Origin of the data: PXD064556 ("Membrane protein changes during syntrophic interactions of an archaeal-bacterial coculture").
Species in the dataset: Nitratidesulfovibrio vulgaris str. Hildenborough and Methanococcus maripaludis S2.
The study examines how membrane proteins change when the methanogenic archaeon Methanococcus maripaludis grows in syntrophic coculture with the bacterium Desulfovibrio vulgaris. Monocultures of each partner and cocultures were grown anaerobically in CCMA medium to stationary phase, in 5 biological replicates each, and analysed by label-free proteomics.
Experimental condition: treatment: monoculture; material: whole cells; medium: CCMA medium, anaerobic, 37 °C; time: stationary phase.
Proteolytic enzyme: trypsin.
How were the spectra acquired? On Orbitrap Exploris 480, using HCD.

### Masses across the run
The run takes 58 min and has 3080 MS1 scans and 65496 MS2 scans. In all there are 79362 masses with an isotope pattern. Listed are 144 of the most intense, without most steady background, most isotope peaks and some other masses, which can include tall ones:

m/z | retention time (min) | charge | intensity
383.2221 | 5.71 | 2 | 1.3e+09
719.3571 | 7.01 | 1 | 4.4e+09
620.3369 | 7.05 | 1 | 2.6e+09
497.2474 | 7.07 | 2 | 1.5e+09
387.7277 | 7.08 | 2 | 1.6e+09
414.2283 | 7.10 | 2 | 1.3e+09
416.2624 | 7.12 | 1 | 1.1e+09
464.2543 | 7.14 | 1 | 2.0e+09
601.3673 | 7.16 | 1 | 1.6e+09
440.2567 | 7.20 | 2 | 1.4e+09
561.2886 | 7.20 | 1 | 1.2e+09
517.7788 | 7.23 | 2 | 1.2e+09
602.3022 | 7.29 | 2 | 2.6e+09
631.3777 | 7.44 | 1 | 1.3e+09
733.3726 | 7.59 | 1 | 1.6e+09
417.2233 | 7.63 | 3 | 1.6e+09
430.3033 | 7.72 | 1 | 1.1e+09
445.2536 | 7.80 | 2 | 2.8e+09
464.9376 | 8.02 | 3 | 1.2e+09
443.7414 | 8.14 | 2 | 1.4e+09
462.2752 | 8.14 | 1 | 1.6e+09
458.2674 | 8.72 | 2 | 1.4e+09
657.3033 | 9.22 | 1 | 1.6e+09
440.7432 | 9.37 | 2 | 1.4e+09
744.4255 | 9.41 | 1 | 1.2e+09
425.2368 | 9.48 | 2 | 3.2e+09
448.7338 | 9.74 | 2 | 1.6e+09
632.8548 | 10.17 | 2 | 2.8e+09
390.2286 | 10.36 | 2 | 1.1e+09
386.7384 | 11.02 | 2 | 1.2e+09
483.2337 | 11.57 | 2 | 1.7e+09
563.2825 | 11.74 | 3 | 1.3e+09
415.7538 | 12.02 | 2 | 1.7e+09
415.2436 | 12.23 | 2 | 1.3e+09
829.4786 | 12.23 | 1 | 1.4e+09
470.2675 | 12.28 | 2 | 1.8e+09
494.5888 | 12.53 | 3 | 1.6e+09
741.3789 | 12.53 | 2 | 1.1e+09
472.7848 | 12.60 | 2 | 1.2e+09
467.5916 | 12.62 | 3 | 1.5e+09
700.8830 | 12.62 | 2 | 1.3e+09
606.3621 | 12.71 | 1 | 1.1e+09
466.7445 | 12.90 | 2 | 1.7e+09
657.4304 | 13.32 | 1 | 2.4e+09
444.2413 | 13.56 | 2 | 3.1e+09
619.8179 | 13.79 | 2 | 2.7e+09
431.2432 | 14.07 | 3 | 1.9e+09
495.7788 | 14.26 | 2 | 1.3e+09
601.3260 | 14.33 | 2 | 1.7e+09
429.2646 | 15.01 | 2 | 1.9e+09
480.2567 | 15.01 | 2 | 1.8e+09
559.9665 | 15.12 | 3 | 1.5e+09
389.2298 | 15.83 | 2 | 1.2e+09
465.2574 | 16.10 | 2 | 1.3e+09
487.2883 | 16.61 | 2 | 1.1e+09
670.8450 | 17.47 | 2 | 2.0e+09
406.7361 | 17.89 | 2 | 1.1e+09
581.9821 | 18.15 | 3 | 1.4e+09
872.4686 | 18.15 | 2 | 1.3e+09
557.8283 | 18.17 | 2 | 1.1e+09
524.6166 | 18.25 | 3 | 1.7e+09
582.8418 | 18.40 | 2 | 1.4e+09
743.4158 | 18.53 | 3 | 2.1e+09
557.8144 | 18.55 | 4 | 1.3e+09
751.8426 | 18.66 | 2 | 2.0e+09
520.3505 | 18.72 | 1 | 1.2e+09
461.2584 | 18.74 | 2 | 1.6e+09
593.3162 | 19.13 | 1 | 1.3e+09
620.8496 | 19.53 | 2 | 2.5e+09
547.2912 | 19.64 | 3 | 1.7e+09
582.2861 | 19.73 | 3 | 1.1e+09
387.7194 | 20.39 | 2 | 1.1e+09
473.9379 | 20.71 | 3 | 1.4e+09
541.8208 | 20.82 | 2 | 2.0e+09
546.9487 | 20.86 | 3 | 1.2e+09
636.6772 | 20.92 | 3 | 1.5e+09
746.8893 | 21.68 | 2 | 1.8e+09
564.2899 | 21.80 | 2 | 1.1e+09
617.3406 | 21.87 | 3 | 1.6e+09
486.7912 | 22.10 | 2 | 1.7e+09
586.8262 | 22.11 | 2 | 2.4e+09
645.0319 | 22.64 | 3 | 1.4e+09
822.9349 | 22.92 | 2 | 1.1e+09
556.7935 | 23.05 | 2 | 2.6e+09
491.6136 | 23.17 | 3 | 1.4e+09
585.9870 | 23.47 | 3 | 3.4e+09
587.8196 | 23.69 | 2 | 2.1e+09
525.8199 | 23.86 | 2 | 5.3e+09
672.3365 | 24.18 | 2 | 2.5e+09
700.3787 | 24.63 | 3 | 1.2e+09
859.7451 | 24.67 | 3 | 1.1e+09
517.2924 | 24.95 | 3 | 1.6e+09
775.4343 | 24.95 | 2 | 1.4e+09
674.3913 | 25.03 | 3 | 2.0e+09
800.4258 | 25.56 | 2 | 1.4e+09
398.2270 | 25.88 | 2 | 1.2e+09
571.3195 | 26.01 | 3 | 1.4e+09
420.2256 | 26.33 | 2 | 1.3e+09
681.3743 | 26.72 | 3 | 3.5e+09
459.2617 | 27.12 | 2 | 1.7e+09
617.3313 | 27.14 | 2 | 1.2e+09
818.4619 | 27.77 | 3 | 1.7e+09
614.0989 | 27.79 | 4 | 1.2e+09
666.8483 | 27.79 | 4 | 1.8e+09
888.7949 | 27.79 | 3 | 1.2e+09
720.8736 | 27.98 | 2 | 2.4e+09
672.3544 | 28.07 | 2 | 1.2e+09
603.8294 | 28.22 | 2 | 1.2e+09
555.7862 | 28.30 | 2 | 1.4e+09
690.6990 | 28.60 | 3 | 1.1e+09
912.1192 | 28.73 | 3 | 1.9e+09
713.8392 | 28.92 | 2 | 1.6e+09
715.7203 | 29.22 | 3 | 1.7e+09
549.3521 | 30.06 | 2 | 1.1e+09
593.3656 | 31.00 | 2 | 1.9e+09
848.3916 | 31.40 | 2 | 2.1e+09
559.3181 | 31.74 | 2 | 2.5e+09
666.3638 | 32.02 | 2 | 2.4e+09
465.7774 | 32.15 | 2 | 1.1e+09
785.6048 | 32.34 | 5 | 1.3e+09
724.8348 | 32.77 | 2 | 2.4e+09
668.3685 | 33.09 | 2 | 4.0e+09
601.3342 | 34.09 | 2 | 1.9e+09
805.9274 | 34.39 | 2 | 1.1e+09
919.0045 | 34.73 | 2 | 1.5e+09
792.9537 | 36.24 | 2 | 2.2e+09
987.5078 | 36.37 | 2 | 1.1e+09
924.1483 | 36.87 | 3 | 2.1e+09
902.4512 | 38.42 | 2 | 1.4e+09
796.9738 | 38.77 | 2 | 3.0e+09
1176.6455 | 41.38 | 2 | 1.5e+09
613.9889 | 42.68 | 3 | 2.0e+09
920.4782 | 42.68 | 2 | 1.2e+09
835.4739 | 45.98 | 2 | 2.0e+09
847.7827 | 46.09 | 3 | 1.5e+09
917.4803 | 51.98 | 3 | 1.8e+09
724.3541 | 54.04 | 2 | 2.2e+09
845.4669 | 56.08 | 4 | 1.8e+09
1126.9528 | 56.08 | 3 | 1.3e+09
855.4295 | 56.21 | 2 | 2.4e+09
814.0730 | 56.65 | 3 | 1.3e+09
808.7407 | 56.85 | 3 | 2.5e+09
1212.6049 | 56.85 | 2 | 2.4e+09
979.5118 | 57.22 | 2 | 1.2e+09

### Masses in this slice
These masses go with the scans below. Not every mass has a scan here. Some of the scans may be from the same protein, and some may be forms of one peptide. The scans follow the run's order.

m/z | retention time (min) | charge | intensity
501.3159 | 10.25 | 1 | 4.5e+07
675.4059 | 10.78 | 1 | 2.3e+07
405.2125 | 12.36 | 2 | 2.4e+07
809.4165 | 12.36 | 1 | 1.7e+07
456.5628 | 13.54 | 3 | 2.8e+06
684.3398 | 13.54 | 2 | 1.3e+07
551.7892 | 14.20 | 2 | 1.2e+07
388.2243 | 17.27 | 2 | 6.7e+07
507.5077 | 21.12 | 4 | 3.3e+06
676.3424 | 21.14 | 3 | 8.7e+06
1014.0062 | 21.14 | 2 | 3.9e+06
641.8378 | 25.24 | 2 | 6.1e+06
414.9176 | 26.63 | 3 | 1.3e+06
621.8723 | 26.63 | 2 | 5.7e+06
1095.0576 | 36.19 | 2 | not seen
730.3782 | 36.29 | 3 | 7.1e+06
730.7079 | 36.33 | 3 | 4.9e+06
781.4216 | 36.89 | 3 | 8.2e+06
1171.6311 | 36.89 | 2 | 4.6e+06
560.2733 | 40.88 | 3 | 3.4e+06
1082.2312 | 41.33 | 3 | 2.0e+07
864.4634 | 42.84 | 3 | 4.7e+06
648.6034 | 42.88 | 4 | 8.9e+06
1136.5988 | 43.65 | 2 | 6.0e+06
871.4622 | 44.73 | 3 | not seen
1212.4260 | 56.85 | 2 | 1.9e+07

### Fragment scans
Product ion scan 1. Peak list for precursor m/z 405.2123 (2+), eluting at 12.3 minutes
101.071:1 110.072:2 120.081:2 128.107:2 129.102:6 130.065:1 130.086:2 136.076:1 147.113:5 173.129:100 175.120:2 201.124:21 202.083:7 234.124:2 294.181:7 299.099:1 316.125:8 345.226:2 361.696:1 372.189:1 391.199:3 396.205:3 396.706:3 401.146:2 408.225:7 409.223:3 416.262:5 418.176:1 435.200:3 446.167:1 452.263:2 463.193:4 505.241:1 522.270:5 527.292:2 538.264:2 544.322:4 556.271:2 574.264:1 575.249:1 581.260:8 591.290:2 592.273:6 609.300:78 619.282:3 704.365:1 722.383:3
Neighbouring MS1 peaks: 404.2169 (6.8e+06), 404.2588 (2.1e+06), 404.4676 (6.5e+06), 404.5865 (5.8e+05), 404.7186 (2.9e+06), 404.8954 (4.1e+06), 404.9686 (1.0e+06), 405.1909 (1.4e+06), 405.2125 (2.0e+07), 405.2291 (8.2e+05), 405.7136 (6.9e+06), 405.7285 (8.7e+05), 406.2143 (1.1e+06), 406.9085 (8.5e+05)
Annotated peaks: y1 +K (147.113), y2 +F (294.181), y3 +N (408.225), y4 +N (522.270), y5 +S (609.300), y6 +L (722.383), y6^2 (361.696), b2 +SL (201.124), y1-H2O (129.102), y1-NH3 (130.086), y3-NH3 (391.199), y4-NH3 (505.241), y5-H2O (591.290), y5-NH3 (592.273), a2 (173.129), prec-H2O^2 (396.205), internal SN (202.083), internal SNN (316.125), internal SNNF (463.193), Imm-F (120.081)
Proposed peptide: SLSNNFK
Assignment confidence: 99%
Not ruled out: none
Source protein: Tryptophan synthase alpha chain (trpA, Q6LYI9)
Probable second peptide in the scan: NKEPSIQAAVR, charge 3, m/z 404.90; its peaks: y1 (175.120), y3 (345.226), b3 (372.189), y4 (416.262), y5 (544.322), b5 (556.271)

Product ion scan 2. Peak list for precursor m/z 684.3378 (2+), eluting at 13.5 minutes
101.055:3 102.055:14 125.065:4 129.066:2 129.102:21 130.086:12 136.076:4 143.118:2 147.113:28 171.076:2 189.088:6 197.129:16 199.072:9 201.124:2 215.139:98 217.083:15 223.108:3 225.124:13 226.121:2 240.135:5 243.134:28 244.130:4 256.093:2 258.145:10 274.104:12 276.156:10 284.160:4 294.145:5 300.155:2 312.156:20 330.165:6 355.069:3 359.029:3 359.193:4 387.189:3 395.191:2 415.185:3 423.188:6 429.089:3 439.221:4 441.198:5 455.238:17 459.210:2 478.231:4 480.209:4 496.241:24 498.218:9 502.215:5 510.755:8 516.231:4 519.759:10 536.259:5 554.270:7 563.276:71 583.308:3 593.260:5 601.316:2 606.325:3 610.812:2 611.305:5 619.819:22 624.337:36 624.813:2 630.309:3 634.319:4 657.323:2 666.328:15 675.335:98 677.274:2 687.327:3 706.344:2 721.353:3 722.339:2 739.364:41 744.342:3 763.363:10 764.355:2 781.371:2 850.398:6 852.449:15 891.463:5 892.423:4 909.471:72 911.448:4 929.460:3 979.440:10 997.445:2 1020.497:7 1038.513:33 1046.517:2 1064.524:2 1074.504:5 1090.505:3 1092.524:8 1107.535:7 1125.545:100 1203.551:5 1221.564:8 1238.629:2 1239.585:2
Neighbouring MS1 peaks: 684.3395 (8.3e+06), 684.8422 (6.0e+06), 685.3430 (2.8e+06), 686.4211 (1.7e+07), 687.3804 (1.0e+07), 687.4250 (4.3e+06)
Annotated peaks: y1 +K (147.113), y2 +E (276.156), y3 +Y (439.221), y4 +G (496.241), y5 +K (624.337), y6 +D (739.364), y7 +I (852.449), y8 +G (909.471), y8^2 (455.238), y9 +E (1038.513), y9^2 (519.759), y10 +S (1125.545), y10^2 (563.276), y11 +L (1238.629), y11^2 (619.819), b2 +EL (243.134), b3 +S (330.165), b4 +E (459.210), b5 +G (516.231), b7 +ID (744.342), b9 +KG (929.460), b10 +Y (1092.524), b11 +E (1221.564), y1-H2O (129.102), y1-NH3 (130.086), y2-H2O (258.145), y4-H2O (478.231), y5-H2O (606.325), y6-H2O (721.353), y6-NH3 (722.339), y8-H2O (891.463), y9-H2O (1020.497), y9-H2O^2 (510.755), y10-H2O (1107.535), y10-H2O^2 (554.270), y11-H2O^2 (610.812), b2-H2O (225.124), b3-H2O (312.156), b4-H2O (441.198), b5-H2O (498.218), b6-H2O (611.305), b9-H2O (911.448), b10-H2O (1074.504), b11-H2O (1203.551), a1 (102.055), a2 (215.139), a10 (1064.524), prec-H2O^2 (675.335), internal SE-CO (189.088), internal SE-H2O (199.072), internal LS (201.124), internal SE (217.083), internal DK (244.130), internal SEG-H2O (256.093), internal SEG (274.104), internal EGI (300.155), internal LSEG (387.189), internal EGID (415.185), Imm-Y (136.076)
Proposed peptide: ELSEGIDKGYEK
Assignment confidence: 99%
Not ruled out: none
Source protein: Tryptophan synthase alpha chain (trpA, Q6LYI9)

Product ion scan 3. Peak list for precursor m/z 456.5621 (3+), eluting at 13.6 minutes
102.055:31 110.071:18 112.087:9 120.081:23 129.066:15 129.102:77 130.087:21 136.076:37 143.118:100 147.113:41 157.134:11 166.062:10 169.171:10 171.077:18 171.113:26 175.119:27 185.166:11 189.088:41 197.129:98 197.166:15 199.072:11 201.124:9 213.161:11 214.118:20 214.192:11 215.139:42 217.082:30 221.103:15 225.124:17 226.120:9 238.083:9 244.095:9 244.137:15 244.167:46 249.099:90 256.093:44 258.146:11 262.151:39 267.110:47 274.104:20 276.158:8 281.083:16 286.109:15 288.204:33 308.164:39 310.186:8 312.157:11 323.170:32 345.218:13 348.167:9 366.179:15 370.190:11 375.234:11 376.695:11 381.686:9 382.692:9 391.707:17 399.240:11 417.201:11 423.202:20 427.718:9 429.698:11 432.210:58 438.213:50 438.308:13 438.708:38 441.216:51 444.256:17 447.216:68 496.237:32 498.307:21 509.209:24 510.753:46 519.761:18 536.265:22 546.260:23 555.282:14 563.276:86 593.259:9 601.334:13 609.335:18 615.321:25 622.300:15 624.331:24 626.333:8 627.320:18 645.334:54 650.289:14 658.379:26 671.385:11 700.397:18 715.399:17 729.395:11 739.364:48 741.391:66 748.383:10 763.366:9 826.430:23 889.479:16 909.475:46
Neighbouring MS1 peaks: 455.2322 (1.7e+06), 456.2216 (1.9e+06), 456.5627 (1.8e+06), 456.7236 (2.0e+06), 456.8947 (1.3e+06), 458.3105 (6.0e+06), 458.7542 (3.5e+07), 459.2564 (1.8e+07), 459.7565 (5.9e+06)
The same neutral mass as scan 2, in a different charge state and at about the same time. The peaks in common include scan 2's y1, y2, y4, y5, y6, y8, y9^2 and y10^2.
Annotated peaks: y1 +K (147.113), y2 +E (276.158), y4 +GY (496.237), y5 +K (624.331), y6 +D (739.364), y6^2 (370.190), y8 +GI (909.475), y9^2 +E (519.761), y10^2 +S (563.276), y1-H2O (129.102), y1-NH3 (130.087), y2-H2O (258.146), y9-H2O^2 (510.753), b2-H2O (225.124), b3-H2O (312.157), b8-H2O^2 (427.718), a1 (102.055), a2 (215.139), internal SEG-H2O (256.093), internal SEG (274.104), Imm-Y (136.076)
Proposed peptide: ELSEGIDKGYEK
Assignment confidence: 99%
Not ruled out: none
Source protein: Tryptophan synthase alpha chain (trpA, Q6LYI9)

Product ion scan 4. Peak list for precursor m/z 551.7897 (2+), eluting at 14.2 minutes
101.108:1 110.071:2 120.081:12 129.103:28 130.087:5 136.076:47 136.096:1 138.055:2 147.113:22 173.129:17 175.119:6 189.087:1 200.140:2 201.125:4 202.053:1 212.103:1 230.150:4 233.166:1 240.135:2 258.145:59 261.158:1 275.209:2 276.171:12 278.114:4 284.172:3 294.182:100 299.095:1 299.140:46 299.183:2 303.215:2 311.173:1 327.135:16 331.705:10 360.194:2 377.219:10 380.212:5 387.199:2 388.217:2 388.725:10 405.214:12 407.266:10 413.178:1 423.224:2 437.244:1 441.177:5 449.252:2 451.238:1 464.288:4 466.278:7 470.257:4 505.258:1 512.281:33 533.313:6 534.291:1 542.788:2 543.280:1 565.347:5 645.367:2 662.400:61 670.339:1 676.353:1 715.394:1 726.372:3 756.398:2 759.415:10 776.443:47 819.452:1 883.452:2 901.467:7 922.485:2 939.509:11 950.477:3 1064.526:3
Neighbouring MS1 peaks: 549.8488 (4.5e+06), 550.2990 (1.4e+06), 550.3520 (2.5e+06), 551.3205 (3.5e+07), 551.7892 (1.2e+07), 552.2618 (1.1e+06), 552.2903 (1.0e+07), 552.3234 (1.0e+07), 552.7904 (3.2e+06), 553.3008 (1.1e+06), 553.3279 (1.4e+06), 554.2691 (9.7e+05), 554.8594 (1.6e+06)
Annotated peaks: y1 +R (175.119), y2 +K (303.215), y3 +Y (466.278), y4 +V (565.347), y5 +P (662.400), y5^2 (331.705), y6 +N (776.443), y6^2 (388.725), y7 +Y (939.509), y7^2 (470.257), b2 +YY (327.135), b3 +N (441.177), y3-NH3 (449.252), y5-NH3 (645.367), y6-NH3 (759.415), y6-NH3^2 (380.212), y7-NH3 (922.485), a2 (299.140), prec-H2O^2 (542.788), prec-NH3^2 (543.280), internal NP (212.103), internal YN (278.114), internal NPV (311.173), internal PVY (360.194), Imm-K (101.108), Imm-Y (136.076)
Proposed peptide: YYNPVYKR
Assignment confidence: 99%
Not ruled out: none
Source protein: Tryptophan synthase alpha chain (trpA, Q6LYI9)

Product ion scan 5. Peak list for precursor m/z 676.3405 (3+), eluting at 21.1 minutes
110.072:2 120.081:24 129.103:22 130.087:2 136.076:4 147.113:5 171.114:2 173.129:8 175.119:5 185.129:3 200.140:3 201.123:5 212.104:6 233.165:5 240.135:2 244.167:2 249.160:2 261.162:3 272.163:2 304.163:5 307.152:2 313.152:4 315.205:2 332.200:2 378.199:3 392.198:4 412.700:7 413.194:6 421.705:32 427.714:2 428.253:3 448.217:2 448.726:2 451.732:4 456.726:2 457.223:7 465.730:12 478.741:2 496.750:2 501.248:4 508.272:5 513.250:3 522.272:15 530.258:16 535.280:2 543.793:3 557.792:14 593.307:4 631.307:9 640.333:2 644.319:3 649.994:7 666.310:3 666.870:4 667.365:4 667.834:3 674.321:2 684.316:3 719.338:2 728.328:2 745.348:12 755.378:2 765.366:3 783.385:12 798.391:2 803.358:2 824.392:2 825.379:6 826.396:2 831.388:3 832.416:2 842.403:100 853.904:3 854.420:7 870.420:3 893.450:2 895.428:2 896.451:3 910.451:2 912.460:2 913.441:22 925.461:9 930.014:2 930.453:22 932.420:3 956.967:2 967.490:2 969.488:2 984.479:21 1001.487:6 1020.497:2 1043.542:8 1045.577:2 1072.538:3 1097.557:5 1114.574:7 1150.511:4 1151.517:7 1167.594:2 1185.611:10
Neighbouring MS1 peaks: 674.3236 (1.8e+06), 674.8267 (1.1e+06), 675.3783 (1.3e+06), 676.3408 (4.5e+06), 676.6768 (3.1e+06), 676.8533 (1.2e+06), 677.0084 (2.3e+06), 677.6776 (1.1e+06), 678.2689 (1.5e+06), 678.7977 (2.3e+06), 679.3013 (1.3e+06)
Annotated peaks: y1 +R (175.119), y2 +E (304.163), y4 +PE (530.258), y5 +T (631.307), y6 +N (745.348), y7 +P (842.403), y7^2 (421.705), y8 +A (913.441), y8^2 (457.223), y9 +A (984.479), y10 +L (1097.557), b6 (684.316), b7 +V (783.385), b7^2 (392.198), b8 +F (930.453), b8^2 (465.730), b9 +L (1043.542), b9^2 (522.272), b10 +A (1114.574), b10^2 (557.792), b11 +A (1185.611), b11^2 (593.307), y5-H2O^2 (307.152), y6-NH3 (728.328), y7-H2O (824.392), y7-NH3 (825.379), y7-H2O^2 (412.700), y7-NH3^2 (413.194), y8-H2O (895.428), y8-H2O^2 (448.217), b6-H2O (666.310), b7-H2O (765.366), b8-H2O^2 (456.726), b11-H2O (1167.594), internal TV-CO (173.129), internal LA (185.129), internal TV (201.123), internal PN (212.104), internal FL-CO (233.165), internal AAP (240.135), internal FL (261.162), internal PNT (313.152), internal FLA (332.200), Imm-H (110.072), Imm-F (120.081)
Proposed peptide: KHEMGTVFLAAPNTPEER
Assignment confidence: 99%
Not ruled out: none
Source protein: Tryptophan synthase alpha chain (trpA, Q6LYI9)

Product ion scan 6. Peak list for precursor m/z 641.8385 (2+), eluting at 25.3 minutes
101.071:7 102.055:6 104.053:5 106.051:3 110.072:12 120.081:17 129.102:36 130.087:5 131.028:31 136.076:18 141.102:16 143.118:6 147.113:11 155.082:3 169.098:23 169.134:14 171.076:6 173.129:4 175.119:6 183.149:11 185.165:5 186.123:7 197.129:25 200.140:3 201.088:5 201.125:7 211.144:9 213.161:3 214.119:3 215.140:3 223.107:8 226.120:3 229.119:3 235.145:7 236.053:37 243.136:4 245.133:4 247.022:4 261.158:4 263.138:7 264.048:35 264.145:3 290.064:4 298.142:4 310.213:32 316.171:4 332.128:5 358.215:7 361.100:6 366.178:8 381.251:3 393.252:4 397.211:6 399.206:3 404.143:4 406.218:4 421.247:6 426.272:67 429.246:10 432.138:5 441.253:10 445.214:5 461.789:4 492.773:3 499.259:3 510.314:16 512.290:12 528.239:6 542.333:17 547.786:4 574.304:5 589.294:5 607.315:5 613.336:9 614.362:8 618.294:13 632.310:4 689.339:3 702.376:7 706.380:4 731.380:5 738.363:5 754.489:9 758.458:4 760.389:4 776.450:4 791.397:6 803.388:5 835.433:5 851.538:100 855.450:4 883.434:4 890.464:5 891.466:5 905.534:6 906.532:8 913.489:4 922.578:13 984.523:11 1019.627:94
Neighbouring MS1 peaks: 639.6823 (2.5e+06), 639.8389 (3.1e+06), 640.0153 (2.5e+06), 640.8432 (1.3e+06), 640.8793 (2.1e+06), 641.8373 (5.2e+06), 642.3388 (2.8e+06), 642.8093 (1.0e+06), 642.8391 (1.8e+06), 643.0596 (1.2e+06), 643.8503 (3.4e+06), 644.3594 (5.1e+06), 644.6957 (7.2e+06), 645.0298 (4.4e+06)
Annotated peaks: nothing assigned
Proposed peptide: no reliable match

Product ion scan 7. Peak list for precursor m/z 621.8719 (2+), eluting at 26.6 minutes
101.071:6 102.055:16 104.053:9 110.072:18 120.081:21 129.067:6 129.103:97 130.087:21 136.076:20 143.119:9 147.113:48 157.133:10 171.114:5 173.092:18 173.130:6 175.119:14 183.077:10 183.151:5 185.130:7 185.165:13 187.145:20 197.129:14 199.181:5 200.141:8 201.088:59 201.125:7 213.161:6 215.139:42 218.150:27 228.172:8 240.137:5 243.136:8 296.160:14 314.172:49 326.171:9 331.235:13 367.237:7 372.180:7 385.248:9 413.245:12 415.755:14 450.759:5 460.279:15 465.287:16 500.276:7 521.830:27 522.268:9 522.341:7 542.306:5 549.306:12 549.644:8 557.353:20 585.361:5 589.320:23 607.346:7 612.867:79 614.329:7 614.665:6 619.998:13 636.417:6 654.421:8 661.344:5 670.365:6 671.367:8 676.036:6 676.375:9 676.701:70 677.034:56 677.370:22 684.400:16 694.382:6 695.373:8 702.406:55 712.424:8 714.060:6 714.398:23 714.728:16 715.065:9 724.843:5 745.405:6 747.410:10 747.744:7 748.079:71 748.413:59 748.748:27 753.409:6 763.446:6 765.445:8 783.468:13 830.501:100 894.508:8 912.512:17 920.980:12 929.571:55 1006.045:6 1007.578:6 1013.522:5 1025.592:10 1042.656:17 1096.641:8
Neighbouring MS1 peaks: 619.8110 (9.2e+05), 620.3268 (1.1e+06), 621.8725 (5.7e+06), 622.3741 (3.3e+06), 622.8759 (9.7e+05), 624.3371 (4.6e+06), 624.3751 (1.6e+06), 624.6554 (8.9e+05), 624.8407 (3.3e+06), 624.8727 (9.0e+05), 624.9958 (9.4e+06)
Annotated peaks: y1 +K (147.113), y2 +A (218.150), y3 +L (331.235), y4 +E (460.279), y5 +E (589.320), y6 +L (702.406), y7 +K (830.501), y7^2 (415.755), y8 +V (929.571), y8^2 (465.287), y9 +L (1042.656), y9^2 (521.830), y10^2 +A (557.353), b2 +EA (201.088), b3 +L (314.172), b4 +V (413.245), b6 +KL (654.421), b7 +E (783.468), b8 +E (912.512), b9 +L (1025.592), b10 +A (1096.641), y1-H2O (129.103), y1-NH3 (130.087), y2-H2O (200.141), y2-NH3 (201.125), y6-H2O (684.400), b2-H2O (183.077), b3-H2O (296.160), b6-H2O (636.417), b7-H2O (765.445), b9-H2O (1007.578), a1 (102.055), a2 (173.092), a4 (385.248), prec-H2O^2 (612.867), internal AL-CO (157.133), internal AL (185.130), internal LV-CO (185.165), internal LV (213.161), internal LE-CO (215.139), internal VK (228.172), internal LE (243.136), internal LEE (372.180), internal KLEE (500.276)
Proposed peptide: EALVKLEELAK
Assignment confidence: 99%
Not ruled out: none
Source protein: Tryptophan synthase alpha chain (trpA, Q6LYI9)

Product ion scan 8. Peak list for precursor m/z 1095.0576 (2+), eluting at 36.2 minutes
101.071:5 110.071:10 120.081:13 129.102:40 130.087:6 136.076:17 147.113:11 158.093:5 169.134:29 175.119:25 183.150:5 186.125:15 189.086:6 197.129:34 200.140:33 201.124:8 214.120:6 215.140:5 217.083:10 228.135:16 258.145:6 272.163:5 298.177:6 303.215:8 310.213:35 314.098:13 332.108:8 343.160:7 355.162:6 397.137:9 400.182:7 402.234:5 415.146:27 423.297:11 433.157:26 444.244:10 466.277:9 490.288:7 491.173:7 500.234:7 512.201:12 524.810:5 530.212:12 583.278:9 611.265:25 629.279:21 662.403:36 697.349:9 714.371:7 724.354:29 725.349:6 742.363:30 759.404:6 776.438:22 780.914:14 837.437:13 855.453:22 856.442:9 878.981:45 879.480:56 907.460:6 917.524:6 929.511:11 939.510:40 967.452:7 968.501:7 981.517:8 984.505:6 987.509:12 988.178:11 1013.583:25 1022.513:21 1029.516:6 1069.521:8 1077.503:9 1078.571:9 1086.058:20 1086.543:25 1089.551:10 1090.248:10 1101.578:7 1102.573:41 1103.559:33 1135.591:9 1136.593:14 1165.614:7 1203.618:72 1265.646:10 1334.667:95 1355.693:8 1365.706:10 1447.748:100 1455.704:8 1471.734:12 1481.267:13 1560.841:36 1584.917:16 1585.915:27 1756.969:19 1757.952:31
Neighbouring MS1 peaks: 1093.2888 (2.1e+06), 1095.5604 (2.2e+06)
Compared with scan 4, the neutral mass is about 1086.54 Da heavier. The peaks in common include that scan's y1, y2, y3, y5, y6 and y7.
Annotated peaks: y1 +R (175.119), y2 +K (303.215), y3 +Y (466.277), y5 +PV (662.403), y6 +N (776.438), y7 +Y (939.510), y8 +Y (1102.573), y9 +T (1203.618), y10 +M (1334.667), y11 +L (1447.748), y12 +I (1560.841), y12^2 (780.914), y14 +PV (1756.969), y14^2 (878.981), y15^2 +T (929.511), b2 +ES (217.083), b3 +D (332.108), b4 +T (433.157), b5 +P (530.212), b6 +V (629.279), b7 +I (742.363), b8 +L (855.453), y1-NH3 (158.093), y6-NH3 (759.404), b3-H2O (314.098), b4-H2O (415.146), b5-H2O (512.201), b6-H2O (611.265), b7-H2O (724.354), b8-H2O (837.437), b10-H2O (1069.521), a2 (189.086), a7 (714.371), prec-H2O^2 (1086.058), prec-NH3^2 (1086.543), internal PV-CO (169.134), internal PV (197.129), internal TPV (298.177), internal PVI (310.213), internal PVIL (423.297), Imm-Y (136.076), y14^2 isotope (879.480)
Proposed peptide: ESDTPVILMTYYNPVYKR
Assignment confidence: 99%
Not ruled out: none
Source protein: Tryptophan synthase alpha chain (trpA, Q6LYI9)

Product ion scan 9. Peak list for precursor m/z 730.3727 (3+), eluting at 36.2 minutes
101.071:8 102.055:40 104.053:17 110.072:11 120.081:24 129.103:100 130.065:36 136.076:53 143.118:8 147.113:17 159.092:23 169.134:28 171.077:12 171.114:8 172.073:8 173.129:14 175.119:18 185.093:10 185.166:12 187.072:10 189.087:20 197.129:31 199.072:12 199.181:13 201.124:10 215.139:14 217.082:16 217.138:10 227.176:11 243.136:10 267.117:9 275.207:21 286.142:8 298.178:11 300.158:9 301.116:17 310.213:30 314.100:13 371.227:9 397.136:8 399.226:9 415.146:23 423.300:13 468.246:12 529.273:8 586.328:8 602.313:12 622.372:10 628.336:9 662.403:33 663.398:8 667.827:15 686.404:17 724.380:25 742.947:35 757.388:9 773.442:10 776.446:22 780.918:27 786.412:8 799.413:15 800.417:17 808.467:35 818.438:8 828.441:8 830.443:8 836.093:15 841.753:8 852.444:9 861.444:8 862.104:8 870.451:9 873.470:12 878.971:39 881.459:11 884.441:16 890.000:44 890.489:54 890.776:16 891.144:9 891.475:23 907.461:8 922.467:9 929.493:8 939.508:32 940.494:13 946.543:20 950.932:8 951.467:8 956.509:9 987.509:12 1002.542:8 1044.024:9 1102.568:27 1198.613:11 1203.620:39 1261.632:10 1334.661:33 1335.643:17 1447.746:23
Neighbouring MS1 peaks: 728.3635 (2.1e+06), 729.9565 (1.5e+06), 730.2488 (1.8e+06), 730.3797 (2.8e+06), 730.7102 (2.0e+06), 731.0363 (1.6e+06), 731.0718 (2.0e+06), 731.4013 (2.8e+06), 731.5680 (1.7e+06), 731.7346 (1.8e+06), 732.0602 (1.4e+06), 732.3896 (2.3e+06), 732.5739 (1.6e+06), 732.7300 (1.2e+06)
The same neutral mass as scan 8, at another charge and at about the same time. The peaks in common include scan 8's y7, y8, y9, y10, y11, y12^2, y14^2 and y15^2.
Annotated peaks: y1 +R (175.119), y5 (662.403), y6 +N (776.446), y7 +Y (939.508), y8 +Y (1102.568), y9 +T (1203.620), y9^2 (602.313), y10 +M (1334.661), y10^2 (667.827), y11 +L (1447.746), y11^2 (724.380), y12^2 +I (780.918), y13^2 +V (830.443), y14^2 +P (878.971), y15^2 +T (929.493), b2 +ES (217.082), y7-NH3 (922.467), y14-NH3^2 (870.451), b2-H2O (199.072), b3-H2O (314.100), b4-H2O (415.146), a1 (102.055), a2 (189.087), internal TPV (298.178), internal PVI (310.213), internal PVIL (423.300), Imm-M (104.053), Imm-Y (136.076)
Proposed peptide: ESDTPVILMTYYNPVYKR
Assignment confidence: 99%
Not ruled out: none
Source protein: Tryptophan synthase alpha chain (trpA, Q6LYI9)

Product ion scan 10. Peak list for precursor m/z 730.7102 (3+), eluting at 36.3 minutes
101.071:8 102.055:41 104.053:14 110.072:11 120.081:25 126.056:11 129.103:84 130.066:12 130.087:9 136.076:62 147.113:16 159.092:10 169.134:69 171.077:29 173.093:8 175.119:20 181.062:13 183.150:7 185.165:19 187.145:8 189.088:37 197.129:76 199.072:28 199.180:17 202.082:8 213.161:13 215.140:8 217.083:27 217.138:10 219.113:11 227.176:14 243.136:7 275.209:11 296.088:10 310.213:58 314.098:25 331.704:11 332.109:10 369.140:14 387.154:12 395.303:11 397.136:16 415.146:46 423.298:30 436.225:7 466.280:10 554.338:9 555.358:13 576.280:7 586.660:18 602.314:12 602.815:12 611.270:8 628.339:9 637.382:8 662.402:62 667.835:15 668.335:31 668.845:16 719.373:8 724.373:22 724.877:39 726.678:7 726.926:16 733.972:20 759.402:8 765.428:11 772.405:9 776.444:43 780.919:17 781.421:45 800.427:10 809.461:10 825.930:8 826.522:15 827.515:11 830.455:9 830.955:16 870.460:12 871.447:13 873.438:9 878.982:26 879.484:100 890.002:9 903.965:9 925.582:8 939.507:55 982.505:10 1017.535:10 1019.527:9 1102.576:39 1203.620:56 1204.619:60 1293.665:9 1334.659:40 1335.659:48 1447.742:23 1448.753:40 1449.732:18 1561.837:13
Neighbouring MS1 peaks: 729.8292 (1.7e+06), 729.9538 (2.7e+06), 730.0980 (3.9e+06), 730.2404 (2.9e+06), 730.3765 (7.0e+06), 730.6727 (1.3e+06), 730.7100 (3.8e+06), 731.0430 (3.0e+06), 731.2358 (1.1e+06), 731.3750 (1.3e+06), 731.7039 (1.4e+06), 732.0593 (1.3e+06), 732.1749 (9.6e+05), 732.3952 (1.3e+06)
Annotated peaks: y1 +R (175.119), y3 +YK (466.280), y5 +PV (662.402), y5^2 (331.704), y6 +N (776.444), y7 +Y (939.507), y8 +Y (1102.576), y9 +T (1203.620), y9^2 (602.314), y10 +M (1334.659), y10^2 (667.835), y11 +L (1447.742), y11^2 (724.373), y12^2 +I (780.919), y13^2 +V (830.455), y14^2 +P (878.982), b2 +ES (217.083), b3 +D (332.109), y12-NH3^2 (772.405), y14-NH3^2 (870.460), b2-H2O (199.072), b3-H2O (314.098), b4-H2O (415.146), b6-H2O (611.270), a1 (102.055), a2 (189.088), internal PVI (310.213), internal PVIL (423.298), internal PVILM (554.338), Imm-M (104.053), Imm-Y (136.076), y9^2 isotope (602.815), y10^2 isotope (668.335), y11^2 isotope (724.877), y12^2 isotope (781.421), y13^2 isotope (830.955), y14^2 isotope (879.484), y9 isotope (1204.619), y10 isotope (1335.659), y11 isotope (1448.753)
Proposed peptide: ESDTPVILMTYYNPVYKR at M+1
Assignment confidence: 99%
Not ruled out: none
Source protein: Tryptophan synthase alpha chain (trpA, Q6LYI9)

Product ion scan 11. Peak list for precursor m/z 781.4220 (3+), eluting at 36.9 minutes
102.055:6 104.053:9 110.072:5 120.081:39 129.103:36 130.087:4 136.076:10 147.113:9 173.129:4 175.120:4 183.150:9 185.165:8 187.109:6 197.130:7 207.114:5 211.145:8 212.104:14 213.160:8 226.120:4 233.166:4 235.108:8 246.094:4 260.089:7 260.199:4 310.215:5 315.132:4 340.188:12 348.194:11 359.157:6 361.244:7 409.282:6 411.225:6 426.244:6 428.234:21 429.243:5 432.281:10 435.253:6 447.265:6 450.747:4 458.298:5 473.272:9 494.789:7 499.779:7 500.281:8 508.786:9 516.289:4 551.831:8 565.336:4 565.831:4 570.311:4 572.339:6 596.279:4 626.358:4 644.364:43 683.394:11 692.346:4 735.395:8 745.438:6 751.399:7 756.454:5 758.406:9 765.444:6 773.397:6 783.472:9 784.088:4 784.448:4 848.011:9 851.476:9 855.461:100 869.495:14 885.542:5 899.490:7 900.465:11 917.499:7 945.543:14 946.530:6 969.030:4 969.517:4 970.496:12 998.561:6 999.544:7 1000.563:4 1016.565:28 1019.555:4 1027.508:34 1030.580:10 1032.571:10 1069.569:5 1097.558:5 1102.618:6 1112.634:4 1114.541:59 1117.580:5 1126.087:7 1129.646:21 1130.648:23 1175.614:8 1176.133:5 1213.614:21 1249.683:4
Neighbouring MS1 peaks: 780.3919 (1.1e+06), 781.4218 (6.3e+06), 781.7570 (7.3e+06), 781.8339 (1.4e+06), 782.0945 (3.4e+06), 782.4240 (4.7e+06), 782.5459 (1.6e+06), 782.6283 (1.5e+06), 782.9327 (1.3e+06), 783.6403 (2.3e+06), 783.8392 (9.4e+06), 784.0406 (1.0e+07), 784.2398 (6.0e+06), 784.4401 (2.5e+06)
Annotated peaks: y1 +K (147.113), y2 +L (260.199), y3 +T (361.244), y4 +A (432.281), y6 +PD (644.364), y7 +N (758.406), y8 +P (855.461), y8^2 (428.234), y9 +D (970.496), y10 +G (1027.508), y11 +S (1114.541), y12 +V (1213.614), b2 +MN (246.094), b5 +KPV (570.311), b6 +L (683.394), b8 +VS (869.495), b8^2 (435.253), b9 +F (1016.565), b9^2 (508.786), b10 +L (1129.646), b10^2 (565.336), y1-H2O (129.103), y1-NH3 (130.087), y6-H2O (626.358), b7-NH3 (765.444), b8-H2O (851.476), b8-H2O^2 (426.244), b9-H2O (998.561), b9-NH3 (999.544), b9-H2O^2 (499.779), b10-NH3 (1112.634), b14-H2O^2 (735.395), internal VL-CO (185.165), internal VS (187.109), internal PV (197.130), internal SF-CO (207.114), internal PN (212.104), internal VL (213.160), internal SF (235.108), internal SGD (260.089), internal PVL (310.215), internal SFL (348.194), internal VSGD (359.157), internal PVLV (409.282), internal LVSF (447.265), Imm-M (104.053), Imm-F (120.081), b9-H2O^2 isotope (500.281), b10 isotope (1130.648)
Proposed peptide: MNKPVLVSFLVSGDPNPDATLK
Assignment confidence: 99%
Not ruled out: none
Source protein: Tryptophan synthase alpha chain (trpA, Q6LYI9)
Probable second peptide in the scan: VKYEDKISLYDAKGNLVAENVPLEAISPLYNPTIK, charge 5, m/z 781.83; its peaks: y4 (458.298), y5 (572.339), y8 (945.543), y9 (1032.571)

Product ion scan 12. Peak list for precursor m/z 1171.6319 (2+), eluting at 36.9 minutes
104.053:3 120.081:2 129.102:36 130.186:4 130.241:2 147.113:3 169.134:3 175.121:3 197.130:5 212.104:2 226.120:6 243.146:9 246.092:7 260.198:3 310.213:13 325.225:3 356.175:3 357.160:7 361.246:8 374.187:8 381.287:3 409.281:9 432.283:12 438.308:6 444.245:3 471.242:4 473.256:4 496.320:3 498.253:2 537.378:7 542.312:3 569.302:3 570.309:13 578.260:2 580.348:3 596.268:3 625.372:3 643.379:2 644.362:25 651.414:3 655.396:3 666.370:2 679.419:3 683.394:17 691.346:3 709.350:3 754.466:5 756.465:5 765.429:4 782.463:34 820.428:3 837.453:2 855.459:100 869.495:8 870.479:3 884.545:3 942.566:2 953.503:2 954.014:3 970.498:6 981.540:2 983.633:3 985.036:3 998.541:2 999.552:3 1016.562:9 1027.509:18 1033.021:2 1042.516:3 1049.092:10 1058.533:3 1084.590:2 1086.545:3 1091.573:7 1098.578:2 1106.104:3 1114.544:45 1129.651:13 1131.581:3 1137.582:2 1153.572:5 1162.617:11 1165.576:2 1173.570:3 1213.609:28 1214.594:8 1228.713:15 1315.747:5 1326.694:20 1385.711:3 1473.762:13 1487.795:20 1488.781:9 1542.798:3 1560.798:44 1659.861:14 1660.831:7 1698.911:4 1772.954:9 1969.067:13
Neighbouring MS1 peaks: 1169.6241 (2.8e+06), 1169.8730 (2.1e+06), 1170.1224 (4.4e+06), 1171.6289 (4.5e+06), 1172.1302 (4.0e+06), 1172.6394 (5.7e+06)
The same neutral mass as scan 11, in a different charge state and at about the same time. Shared peaks include that scan's y2, y3, y4, y6, y8, y10, y11 and y12.
Annotated peaks: y1 +K (147.113), y2 +L (260.198), y3 +T (361.246), y4 +A (432.283), y6 +PD (644.362), y8 +PN (855.459), y10 +GD (1027.509), y11 +S (1114.544), y12 +V (1213.609), y13 +L (1326.694), y14 +F (1473.762), y15 +S (1560.798), y16 +V (1659.861), y17 +L (1772.954), y19 +PV (1969.067), y19^2 (985.036), y20^2 +K (1049.092), y21^2 +N (1106.104), b2 +MN (246.092), b3 +K (374.187), b4 +P (471.242), b5 +V (570.309), b6 +L (683.394), b7 +V (782.463), b8 +S (869.495), b9 +F (1016.562), b10 +L (1129.651), b11 +V (1228.713), b12 +S (1315.747), b14 +GD (1487.795), b21^2 (1098.578), y1-H2O (129.102), y8-H2O (837.453), y15-H2O (1542.798), b3-H2O (356.175), b3-NH3 (357.160), b6-NH3 (666.370), b7-NH3 (765.429), b20-H2O^2 (1033.021), a5 (542.312), a6 (655.396), a7 (754.466), prec-H2O^2 (1162.617), internal PV-CO (169.134), internal PV (197.130), internal PN (212.104), internal NK (243.146), internal PVL (310.213), internal KPV (325.225), internal PVLV (409.281), internal KPVL (438.308), internal PNPDAT (596.268), internal PVLVSF (643.379), Imm-M (104.053), Imm-F (120.081)
Proposed peptide: MNKPVLVSFLVSGDPNPDATLK
Assignment confidence: 99%
Not ruled out: none
Source protein: Tryptophan synthase alpha chain (trpA, Q6LYI9)

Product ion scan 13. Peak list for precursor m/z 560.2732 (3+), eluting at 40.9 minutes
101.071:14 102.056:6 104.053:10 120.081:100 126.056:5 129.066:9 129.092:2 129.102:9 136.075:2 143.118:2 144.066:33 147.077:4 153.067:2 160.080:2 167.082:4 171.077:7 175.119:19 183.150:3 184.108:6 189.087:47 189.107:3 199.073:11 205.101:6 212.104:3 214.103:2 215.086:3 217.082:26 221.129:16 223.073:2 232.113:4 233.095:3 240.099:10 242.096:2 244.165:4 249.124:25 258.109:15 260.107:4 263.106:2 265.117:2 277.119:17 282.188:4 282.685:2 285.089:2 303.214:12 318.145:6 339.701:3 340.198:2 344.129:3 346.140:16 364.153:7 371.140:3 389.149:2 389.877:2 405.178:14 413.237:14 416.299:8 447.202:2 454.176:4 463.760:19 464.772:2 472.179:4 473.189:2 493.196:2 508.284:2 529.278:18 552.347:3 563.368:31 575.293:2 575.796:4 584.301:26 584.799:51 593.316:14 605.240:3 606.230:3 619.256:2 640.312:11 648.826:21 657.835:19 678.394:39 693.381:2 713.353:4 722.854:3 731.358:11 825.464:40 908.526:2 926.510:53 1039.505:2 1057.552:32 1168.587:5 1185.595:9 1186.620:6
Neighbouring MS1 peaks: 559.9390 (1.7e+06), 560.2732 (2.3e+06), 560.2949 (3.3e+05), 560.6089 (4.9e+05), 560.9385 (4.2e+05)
Annotated peaks: y1 +R (175.119), y2 +K (303.214), y3 +I (416.299), y4 +F (563.368), y4^2 (282.188), y5 +D (678.394), y5^2 (339.701), y6 +F (825.464), y6^2 (413.237), y7 +T (926.510), y7^2 (463.760), y8 +M (1057.552), y8^2 (529.278), y9^2 +Q (593.316), y10^2 +E (657.835), y11^2 +F (731.358), b2 +DT (217.082), b3 +F (364.153), b4 +E (493.196), y9-NH3 (1168.587), y9-H2O^2 (584.301), y9-NH3^2 (584.799), y10-H2O^2 (648.826), y11-NH3^2 (722.854), b2-H2O (199.073), b3-H2O (346.140), a2 (189.087), internal MT-CO (205.101), internal MT-H2O (215.086), internal TF-CO (221.129), internal QM-CO (232.113), internal MT (233.095), internal EQ-H2O (240.099), internal TF (249.124), internal EQ (258.109), internal QM (260.107), internal FE (277.119), internal EQM-H2O (371.140), internal EQM (389.149), internal FEQ (405.178), Imm-Q (101.071), Imm-E (102.056), Imm-M (104.053), Imm-F (120.081)
Proposed peptide: DTFEQMTFDFIKR at M+1
Assignment confidence: 95%
Not ruled out: none
Source protein: Tryptophan synthase alpha chain (trpA, Q6LYI9)

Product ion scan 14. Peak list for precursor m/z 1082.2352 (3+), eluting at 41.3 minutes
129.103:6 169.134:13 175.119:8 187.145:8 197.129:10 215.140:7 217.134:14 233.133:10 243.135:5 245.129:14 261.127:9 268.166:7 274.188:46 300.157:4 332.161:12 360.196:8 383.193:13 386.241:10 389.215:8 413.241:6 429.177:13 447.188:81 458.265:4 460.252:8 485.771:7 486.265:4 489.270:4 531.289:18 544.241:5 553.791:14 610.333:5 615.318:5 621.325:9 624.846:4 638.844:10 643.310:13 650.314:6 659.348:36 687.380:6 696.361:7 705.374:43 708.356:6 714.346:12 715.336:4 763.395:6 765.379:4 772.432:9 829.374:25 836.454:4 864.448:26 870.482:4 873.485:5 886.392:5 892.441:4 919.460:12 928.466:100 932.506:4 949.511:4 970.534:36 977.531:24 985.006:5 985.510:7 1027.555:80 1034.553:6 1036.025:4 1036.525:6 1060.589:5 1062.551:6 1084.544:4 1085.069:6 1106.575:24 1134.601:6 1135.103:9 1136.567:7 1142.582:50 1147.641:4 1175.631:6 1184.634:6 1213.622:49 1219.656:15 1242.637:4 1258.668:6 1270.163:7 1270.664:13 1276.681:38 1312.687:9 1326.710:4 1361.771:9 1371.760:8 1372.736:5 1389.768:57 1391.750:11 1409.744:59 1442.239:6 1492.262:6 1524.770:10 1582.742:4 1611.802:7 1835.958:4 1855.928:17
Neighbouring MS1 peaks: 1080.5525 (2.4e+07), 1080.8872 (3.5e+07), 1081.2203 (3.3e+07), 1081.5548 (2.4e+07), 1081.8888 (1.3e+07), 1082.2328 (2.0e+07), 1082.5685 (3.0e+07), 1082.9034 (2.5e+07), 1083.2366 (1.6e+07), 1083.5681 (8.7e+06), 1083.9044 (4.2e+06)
Annotated peaks: y1 +R (175.119), y2 +V (274.188), y3 +D (389.215), y4 +A (460.252), y5 +A (531.289), y6 +Q (659.348), y7 +I (772.432), y8 +T (873.485), y9 +P (970.534), y9^2 (485.771), y10 +G (1027.555), y11 +D (1142.582), y12 +A (1213.622), y13 +V (1312.687), y14 +P (1409.744), y14^2 (705.374), y15 +D (1524.770), y16 +S (1611.802), y18 +PF (1855.928), y18^2 (928.466), y19^2 +I (985.006), b2 +TL (215.140), b4 +DK (458.265), b5 +Y (621.325), b6 +S (708.356), b7 +G (765.379), b7^2 (383.193), b8 +V (864.448), b9 +I (977.531), b9^2 (489.270), b10 +E (1106.575), b10^2 (553.791), b11 +L (1219.656), b11^2 (610.333), b12 +G (1276.681), b12^2 (638.844), b13 +I (1389.768), b17 (1835.958), y18-H2O^2 (919.460), b2-H2O (197.129), b12-H2O (1258.668), b13-H2O (1371.760), b13-NH3 (1372.736), a2 (187.145), a8 (836.454), a13 (1361.771), internal PF-CO (217.134), internal IE (243.135), internal PF (245.129), internal GIP (268.166), internal ELG (300.157), internal PFS (332.161), internal IELG (413.241), internal PFSD (447.188), internal PFSDP (544.241), internal PFSDPV (643.310), y19^2 isotope (985.510)
Proposed peptide: TLDKYSGVIELGIPFSDPVADGPTIQAADVR
Assignment confidence: 99%
Not ruled out: none
Source protein: Tryptophan synthase alpha chain (trpA, Q6LYI9)

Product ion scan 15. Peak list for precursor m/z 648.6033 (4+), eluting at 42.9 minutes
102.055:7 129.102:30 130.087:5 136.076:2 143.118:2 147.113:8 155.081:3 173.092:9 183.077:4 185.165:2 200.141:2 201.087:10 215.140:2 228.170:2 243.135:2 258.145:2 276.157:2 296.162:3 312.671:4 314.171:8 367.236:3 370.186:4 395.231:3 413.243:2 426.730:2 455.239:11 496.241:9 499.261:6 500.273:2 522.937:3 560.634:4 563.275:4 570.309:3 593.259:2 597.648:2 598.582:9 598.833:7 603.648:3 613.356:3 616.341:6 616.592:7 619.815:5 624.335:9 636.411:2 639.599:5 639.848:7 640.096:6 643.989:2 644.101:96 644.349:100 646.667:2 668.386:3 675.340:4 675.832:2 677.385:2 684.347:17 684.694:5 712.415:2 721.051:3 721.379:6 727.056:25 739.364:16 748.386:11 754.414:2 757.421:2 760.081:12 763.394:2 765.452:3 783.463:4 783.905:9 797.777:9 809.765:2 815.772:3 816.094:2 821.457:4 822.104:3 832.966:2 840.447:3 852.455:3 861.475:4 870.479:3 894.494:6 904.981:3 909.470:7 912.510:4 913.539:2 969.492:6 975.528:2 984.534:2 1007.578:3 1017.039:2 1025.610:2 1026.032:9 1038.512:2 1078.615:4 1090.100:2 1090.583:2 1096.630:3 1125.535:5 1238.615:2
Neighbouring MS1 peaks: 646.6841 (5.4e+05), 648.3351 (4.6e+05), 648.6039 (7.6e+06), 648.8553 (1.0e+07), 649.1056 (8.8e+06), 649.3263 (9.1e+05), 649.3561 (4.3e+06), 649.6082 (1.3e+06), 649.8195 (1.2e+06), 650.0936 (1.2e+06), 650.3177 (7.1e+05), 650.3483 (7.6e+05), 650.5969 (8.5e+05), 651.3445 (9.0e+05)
Relative to scan 3, the neutral mass is about 1223.72 Da heavier. Recurring here: that scan's y1, y2, y4, y5, y6, y6^2, y8 and y10^2.
Annotated peaks: y1 +K (147.113), y2 +E (276.157), y4 +GY (496.241), y5 +K (624.335), y5^2 (312.671), y6 +D (739.364), y6^2 (370.186), y7 +I (852.455), y7^2 (426.730), y8 +G (909.470), y8^2 (455.239), y9 +E (1038.512), y10 +S (1125.535), y10^2 (563.275), y11^2 +L (619.815), y12^2 +E (684.347), y13^2 +K (748.386), y13^3 (499.261), y14^2 +A (783.905), y14^3 (522.937), y15^2 +L (840.447), y15^3 (560.634), y16^3 +E (603.648), y17^2 +E (969.492), y17^3 (646.667), y18^2 +L (1026.032), y19^3 +K (727.056), y20^3 +V (760.081), y20^4 (570.309), y21^3 +L (797.777), y21^4 (598.582), y22^3 +A (821.457), y22^4 (616.341), b2 +EA (201.087), b3 +L (314.171), b4 +V (413.243), b7 +KLE (783.463), b8 +E (912.510), b10 +LA (1096.630), b12^2 +KE (677.385), b16^2 (870.479), b18^2 +ID (984.534), b22^3 (815.772), y1-H2O (129.102), y1-NH3 (130.087), y2-H2O (258.145), y12-H2O^2 (675.340), y12-NH3^2 (675.832), y18-H2O^2 (1017.039), b2-H2O (183.077), b3-H2O (296.162), b4-H2O (395.231), b6-H2O (636.411), b7-H2O (765.452), b8-H2O (894.494), b9-H2O (1007.578), b10-H2O (1078.615), b12-H2O^2 (668.386), b15-H2O^2 (832.966), b16-H2O^2 (861.475), b18-H2O^2 (975.528), a1 (102.055), a2 (173.092), prec-H2O^4 (644.101), prec-NH3^4 (644.349), internal AK (200.141), internal LE-CO (215.140), internal VK (228.170), internal LE (243.135), internal KLEE (500.273), Imm-Y (136.076), y21^4 isotope (598.833), y22^4 isotope (616.592)
Proposed peptide: EALVKLEELAKELSEGIDKGYEK
Assignment confidence: 99%
Not ruled out: none
Source protein: Tryptophan synthase alpha chain (trpA, Q6LYI9)

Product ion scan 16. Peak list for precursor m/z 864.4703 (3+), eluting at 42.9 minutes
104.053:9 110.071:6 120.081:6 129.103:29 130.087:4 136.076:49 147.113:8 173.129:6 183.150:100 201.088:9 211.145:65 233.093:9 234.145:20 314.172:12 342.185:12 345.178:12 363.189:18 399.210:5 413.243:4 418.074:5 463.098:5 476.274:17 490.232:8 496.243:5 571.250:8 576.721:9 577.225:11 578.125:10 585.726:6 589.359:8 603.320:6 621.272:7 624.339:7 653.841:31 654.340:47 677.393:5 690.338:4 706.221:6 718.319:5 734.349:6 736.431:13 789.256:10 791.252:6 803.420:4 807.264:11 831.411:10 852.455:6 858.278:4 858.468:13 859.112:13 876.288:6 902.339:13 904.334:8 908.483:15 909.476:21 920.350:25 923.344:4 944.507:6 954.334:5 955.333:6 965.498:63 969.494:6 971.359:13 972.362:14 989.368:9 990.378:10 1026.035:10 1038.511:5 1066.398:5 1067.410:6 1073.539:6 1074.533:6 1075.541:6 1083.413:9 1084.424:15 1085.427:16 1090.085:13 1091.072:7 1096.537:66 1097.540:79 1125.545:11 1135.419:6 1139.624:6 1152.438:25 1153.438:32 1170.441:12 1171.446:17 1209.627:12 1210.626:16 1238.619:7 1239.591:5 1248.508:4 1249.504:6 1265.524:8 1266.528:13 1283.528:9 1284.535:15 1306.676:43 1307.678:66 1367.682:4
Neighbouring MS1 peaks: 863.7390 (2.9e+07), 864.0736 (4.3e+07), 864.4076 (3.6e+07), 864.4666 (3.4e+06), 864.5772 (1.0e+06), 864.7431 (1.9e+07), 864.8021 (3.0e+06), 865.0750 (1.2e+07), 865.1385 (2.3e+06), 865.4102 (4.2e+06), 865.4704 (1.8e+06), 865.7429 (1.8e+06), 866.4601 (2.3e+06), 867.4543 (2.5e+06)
Same neutral mass as scan 15, at another charge and at about the same time. Recurring here: scan 15's y4, y5, y7, y8, y9, y10, y17^2 and y18^2.
Annotated peaks: y1 +K (147.113), y4 +GYE (496.243), y5 +K (624.339), y7 +ID (852.455), y8 +G (909.476), y9 +E (1038.511), y10 +S (1125.545), y11 +L (1238.619), y12 +E (1367.682), y17^2 (969.494), y18^2 +L (1026.035), y19^2 +K (1090.085), y20^2 +V (1139.624), b2 +EA (201.088), b3 +L (314.172), b4 +V (413.243), b12^2 (677.393), y1-H2O (129.103), y1-NH3 (130.087), prec-H2O^3 (858.468), Imm-Y (136.076)
Proposed peptide: EALVKLEELAKELSEGIDKGYEK
Assignment confidence: 90%
Not ruled out: none
Source protein: Tryptophan synthase alpha chain (trpA, Q6LYI9)

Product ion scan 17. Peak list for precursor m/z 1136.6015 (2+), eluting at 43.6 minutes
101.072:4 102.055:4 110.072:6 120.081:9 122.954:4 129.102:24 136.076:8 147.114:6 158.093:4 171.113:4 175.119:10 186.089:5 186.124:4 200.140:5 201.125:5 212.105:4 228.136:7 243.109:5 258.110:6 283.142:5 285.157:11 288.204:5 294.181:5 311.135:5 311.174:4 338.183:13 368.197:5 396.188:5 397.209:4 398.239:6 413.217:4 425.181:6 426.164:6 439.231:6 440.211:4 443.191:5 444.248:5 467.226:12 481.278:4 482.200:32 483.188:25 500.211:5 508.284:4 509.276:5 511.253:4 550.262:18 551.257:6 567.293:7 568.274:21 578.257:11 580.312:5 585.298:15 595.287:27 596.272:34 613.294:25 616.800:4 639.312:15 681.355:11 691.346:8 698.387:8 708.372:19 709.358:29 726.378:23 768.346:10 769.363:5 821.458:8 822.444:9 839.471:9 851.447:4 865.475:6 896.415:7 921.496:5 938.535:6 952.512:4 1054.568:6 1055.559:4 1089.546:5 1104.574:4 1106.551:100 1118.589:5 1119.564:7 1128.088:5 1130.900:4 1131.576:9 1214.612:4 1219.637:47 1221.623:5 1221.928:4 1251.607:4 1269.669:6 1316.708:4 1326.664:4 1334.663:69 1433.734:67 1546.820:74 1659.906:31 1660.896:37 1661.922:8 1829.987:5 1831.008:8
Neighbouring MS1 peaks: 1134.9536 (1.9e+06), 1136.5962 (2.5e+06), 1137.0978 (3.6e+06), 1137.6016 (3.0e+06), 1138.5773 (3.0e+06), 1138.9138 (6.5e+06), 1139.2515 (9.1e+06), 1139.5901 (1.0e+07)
Annotated peaks: y1 +R (175.119), y2 +Y (338.183), y3 +E (467.226), y4 +T (568.274), y5 +A (639.312), y6 +E (768.346), y7 +Q (896.415), y9 +PL (1106.551), y10 +L (1219.637), y11 +D (1334.663), y12 +V (1433.734), y13 +I (1546.820), y14 +I (1659.906), y16 +GL (1829.987), b3 +EAG (258.110), b5 +AN (443.191), b6 +G (500.211), b7 +L (613.294), b8 +I (726.378), b9 +I (839.471), b10 +V (938.535), y1-NH3 (158.093), y4-H2O (550.262), b4-H2O (311.135), b5-H2O (425.181), b5-NH3 (426.164), b6-H2O (482.200), b6-NH3 (483.188), b7-H2O (595.287), b7-NH3 (596.272), b8-H2O (708.372), b8-NH3 (709.358), b9-H2O (821.458), b9-NH3 (822.444), b10-NH3 (921.496), a1 (102.055), a7 (585.298), a8 (698.387), prec-NH3^2 (1128.088), internal GL (171.113), internal AN (186.089), internal GAN (243.109), internal NGL (285.157), internal NGLI (398.239), Imm-Q (101.072), Imm-Y (136.076), y14 isotope (1660.896)
Proposed peptide: EAGANGLIIVDLPLQEATEYR
Assignment confidence: 99%
Not ruled out: none
Source protein: Tryptophan synthase alpha chain (trpA, Q6LYI9)

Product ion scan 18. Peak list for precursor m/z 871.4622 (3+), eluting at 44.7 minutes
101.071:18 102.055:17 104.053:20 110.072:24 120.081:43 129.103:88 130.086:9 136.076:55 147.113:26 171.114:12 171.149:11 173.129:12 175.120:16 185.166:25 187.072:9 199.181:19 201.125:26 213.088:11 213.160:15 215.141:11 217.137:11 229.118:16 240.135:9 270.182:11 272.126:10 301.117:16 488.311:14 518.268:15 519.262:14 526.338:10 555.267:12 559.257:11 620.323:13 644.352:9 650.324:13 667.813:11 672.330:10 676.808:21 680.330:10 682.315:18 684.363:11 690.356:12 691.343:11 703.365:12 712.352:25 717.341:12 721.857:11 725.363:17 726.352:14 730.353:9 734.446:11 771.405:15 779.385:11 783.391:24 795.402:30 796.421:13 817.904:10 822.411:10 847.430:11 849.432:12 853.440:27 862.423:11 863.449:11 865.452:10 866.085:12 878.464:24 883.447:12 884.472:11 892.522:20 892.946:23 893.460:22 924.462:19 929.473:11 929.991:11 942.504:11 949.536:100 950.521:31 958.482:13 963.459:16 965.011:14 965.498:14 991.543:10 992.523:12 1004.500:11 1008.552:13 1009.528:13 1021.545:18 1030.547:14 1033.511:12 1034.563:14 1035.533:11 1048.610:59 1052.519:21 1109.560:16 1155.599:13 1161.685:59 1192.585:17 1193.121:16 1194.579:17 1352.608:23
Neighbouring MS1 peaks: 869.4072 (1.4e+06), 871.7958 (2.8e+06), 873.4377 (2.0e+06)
Annotated peaks: y1 +K (147.113), y4 +DII (488.311), y6 +FV (734.446), y8 +SA (892.522), y9 +G (949.536), y10 +V (1048.610), y11 +I (1161.685), b7 (682.315), b8 +I (795.402), b10 +EQ (1052.519), b11^2 +G (555.267), b14 +ADG (1352.608), b14^2 (676.808), b15^2 +V (726.352), y1-H2O (129.103), y1-NH3 (130.086), b14-H2O^2 (667.813), b15-H2O^2 (717.341), b21-H2O^2 (1004.500), prec-H2O^3 (865.452), internal GVI (270.182), internal DGV (272.126), internal GADG (301.117), Imm-Q (101.071), Imm-E (102.055), Imm-H (110.072), Imm-F (120.081)
Proposed peptide: GSHAESLIEQGADGVIVGSAFVDIIK
Assignment confidence: 90%
Not ruled out: none
Source protein: Tryptophan synthase alpha chain (trpA, Q6LYI9)

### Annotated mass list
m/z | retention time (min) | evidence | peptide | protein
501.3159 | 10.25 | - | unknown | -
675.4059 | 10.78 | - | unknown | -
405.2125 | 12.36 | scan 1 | SLSNNFK | trpA
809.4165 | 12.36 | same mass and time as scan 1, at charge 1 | SLSNNFK | trpA
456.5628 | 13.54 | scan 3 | ELSEGIDKGYEK | trpA
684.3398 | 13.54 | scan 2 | ELSEGIDKGYEK | trpA
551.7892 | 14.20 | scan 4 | YYNPVYKR | trpA
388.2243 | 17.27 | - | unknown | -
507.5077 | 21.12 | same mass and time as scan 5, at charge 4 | KHEMGTVFLAAPNTPEER | trpA
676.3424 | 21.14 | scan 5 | KHEMGTVFLAAPNTPEER | trpA
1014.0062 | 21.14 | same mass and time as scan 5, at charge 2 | KHEMGTVFLAAPNTPEER | trpA
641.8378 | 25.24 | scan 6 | unknown | -
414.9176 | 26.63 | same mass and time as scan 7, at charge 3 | EALVKLEELAK | trpA
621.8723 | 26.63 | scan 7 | EALVKLEELAK | trpA
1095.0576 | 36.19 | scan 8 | ESDTPVILMTYYNPVYKR | trpA
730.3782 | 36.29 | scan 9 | ESDTPVILMTYYNPVYKR | trpA
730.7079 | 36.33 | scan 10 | ESDTPVILMTYYNPVYKR at M+1 | trpA
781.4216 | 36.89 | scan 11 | MNKPVLVSFLVSGDPNPDATLK | trpA
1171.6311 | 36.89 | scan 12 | MNKPVLVSFLVSGDPNPDATLK | trpA
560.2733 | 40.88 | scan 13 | DTFEQMTFDFIKR at M+1 | trpA
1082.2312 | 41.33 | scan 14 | TLDKYSGVIELGIPFSDPVADGPTIQAADVR | trpA
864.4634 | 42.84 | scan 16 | EALVKLEELAKELSEGIDKGYEK | trpA
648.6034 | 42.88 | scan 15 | EALVKLEELAKELSEGIDKGYEK | trpA
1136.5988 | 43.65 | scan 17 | EAGANGLIIVDLPLQEATEYR | trpA
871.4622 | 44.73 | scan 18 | GSHAESLIEQGADGVIVGSAFVDIIK | trpA
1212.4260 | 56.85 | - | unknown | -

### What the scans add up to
- Scans 1, 2, 3, 4, 5, 7, 8, 9, 10, 11, 12, 13, 14, 15, 16, 17 and 18: 12 peptides of Tryptophan synthase alpha chain (trpA, Q6LYI9). These scans cover residues 1-22, 26-63, 77-94, 105-125, 130-147, 172-184, 202-227 and 234-256 of its 258 residues.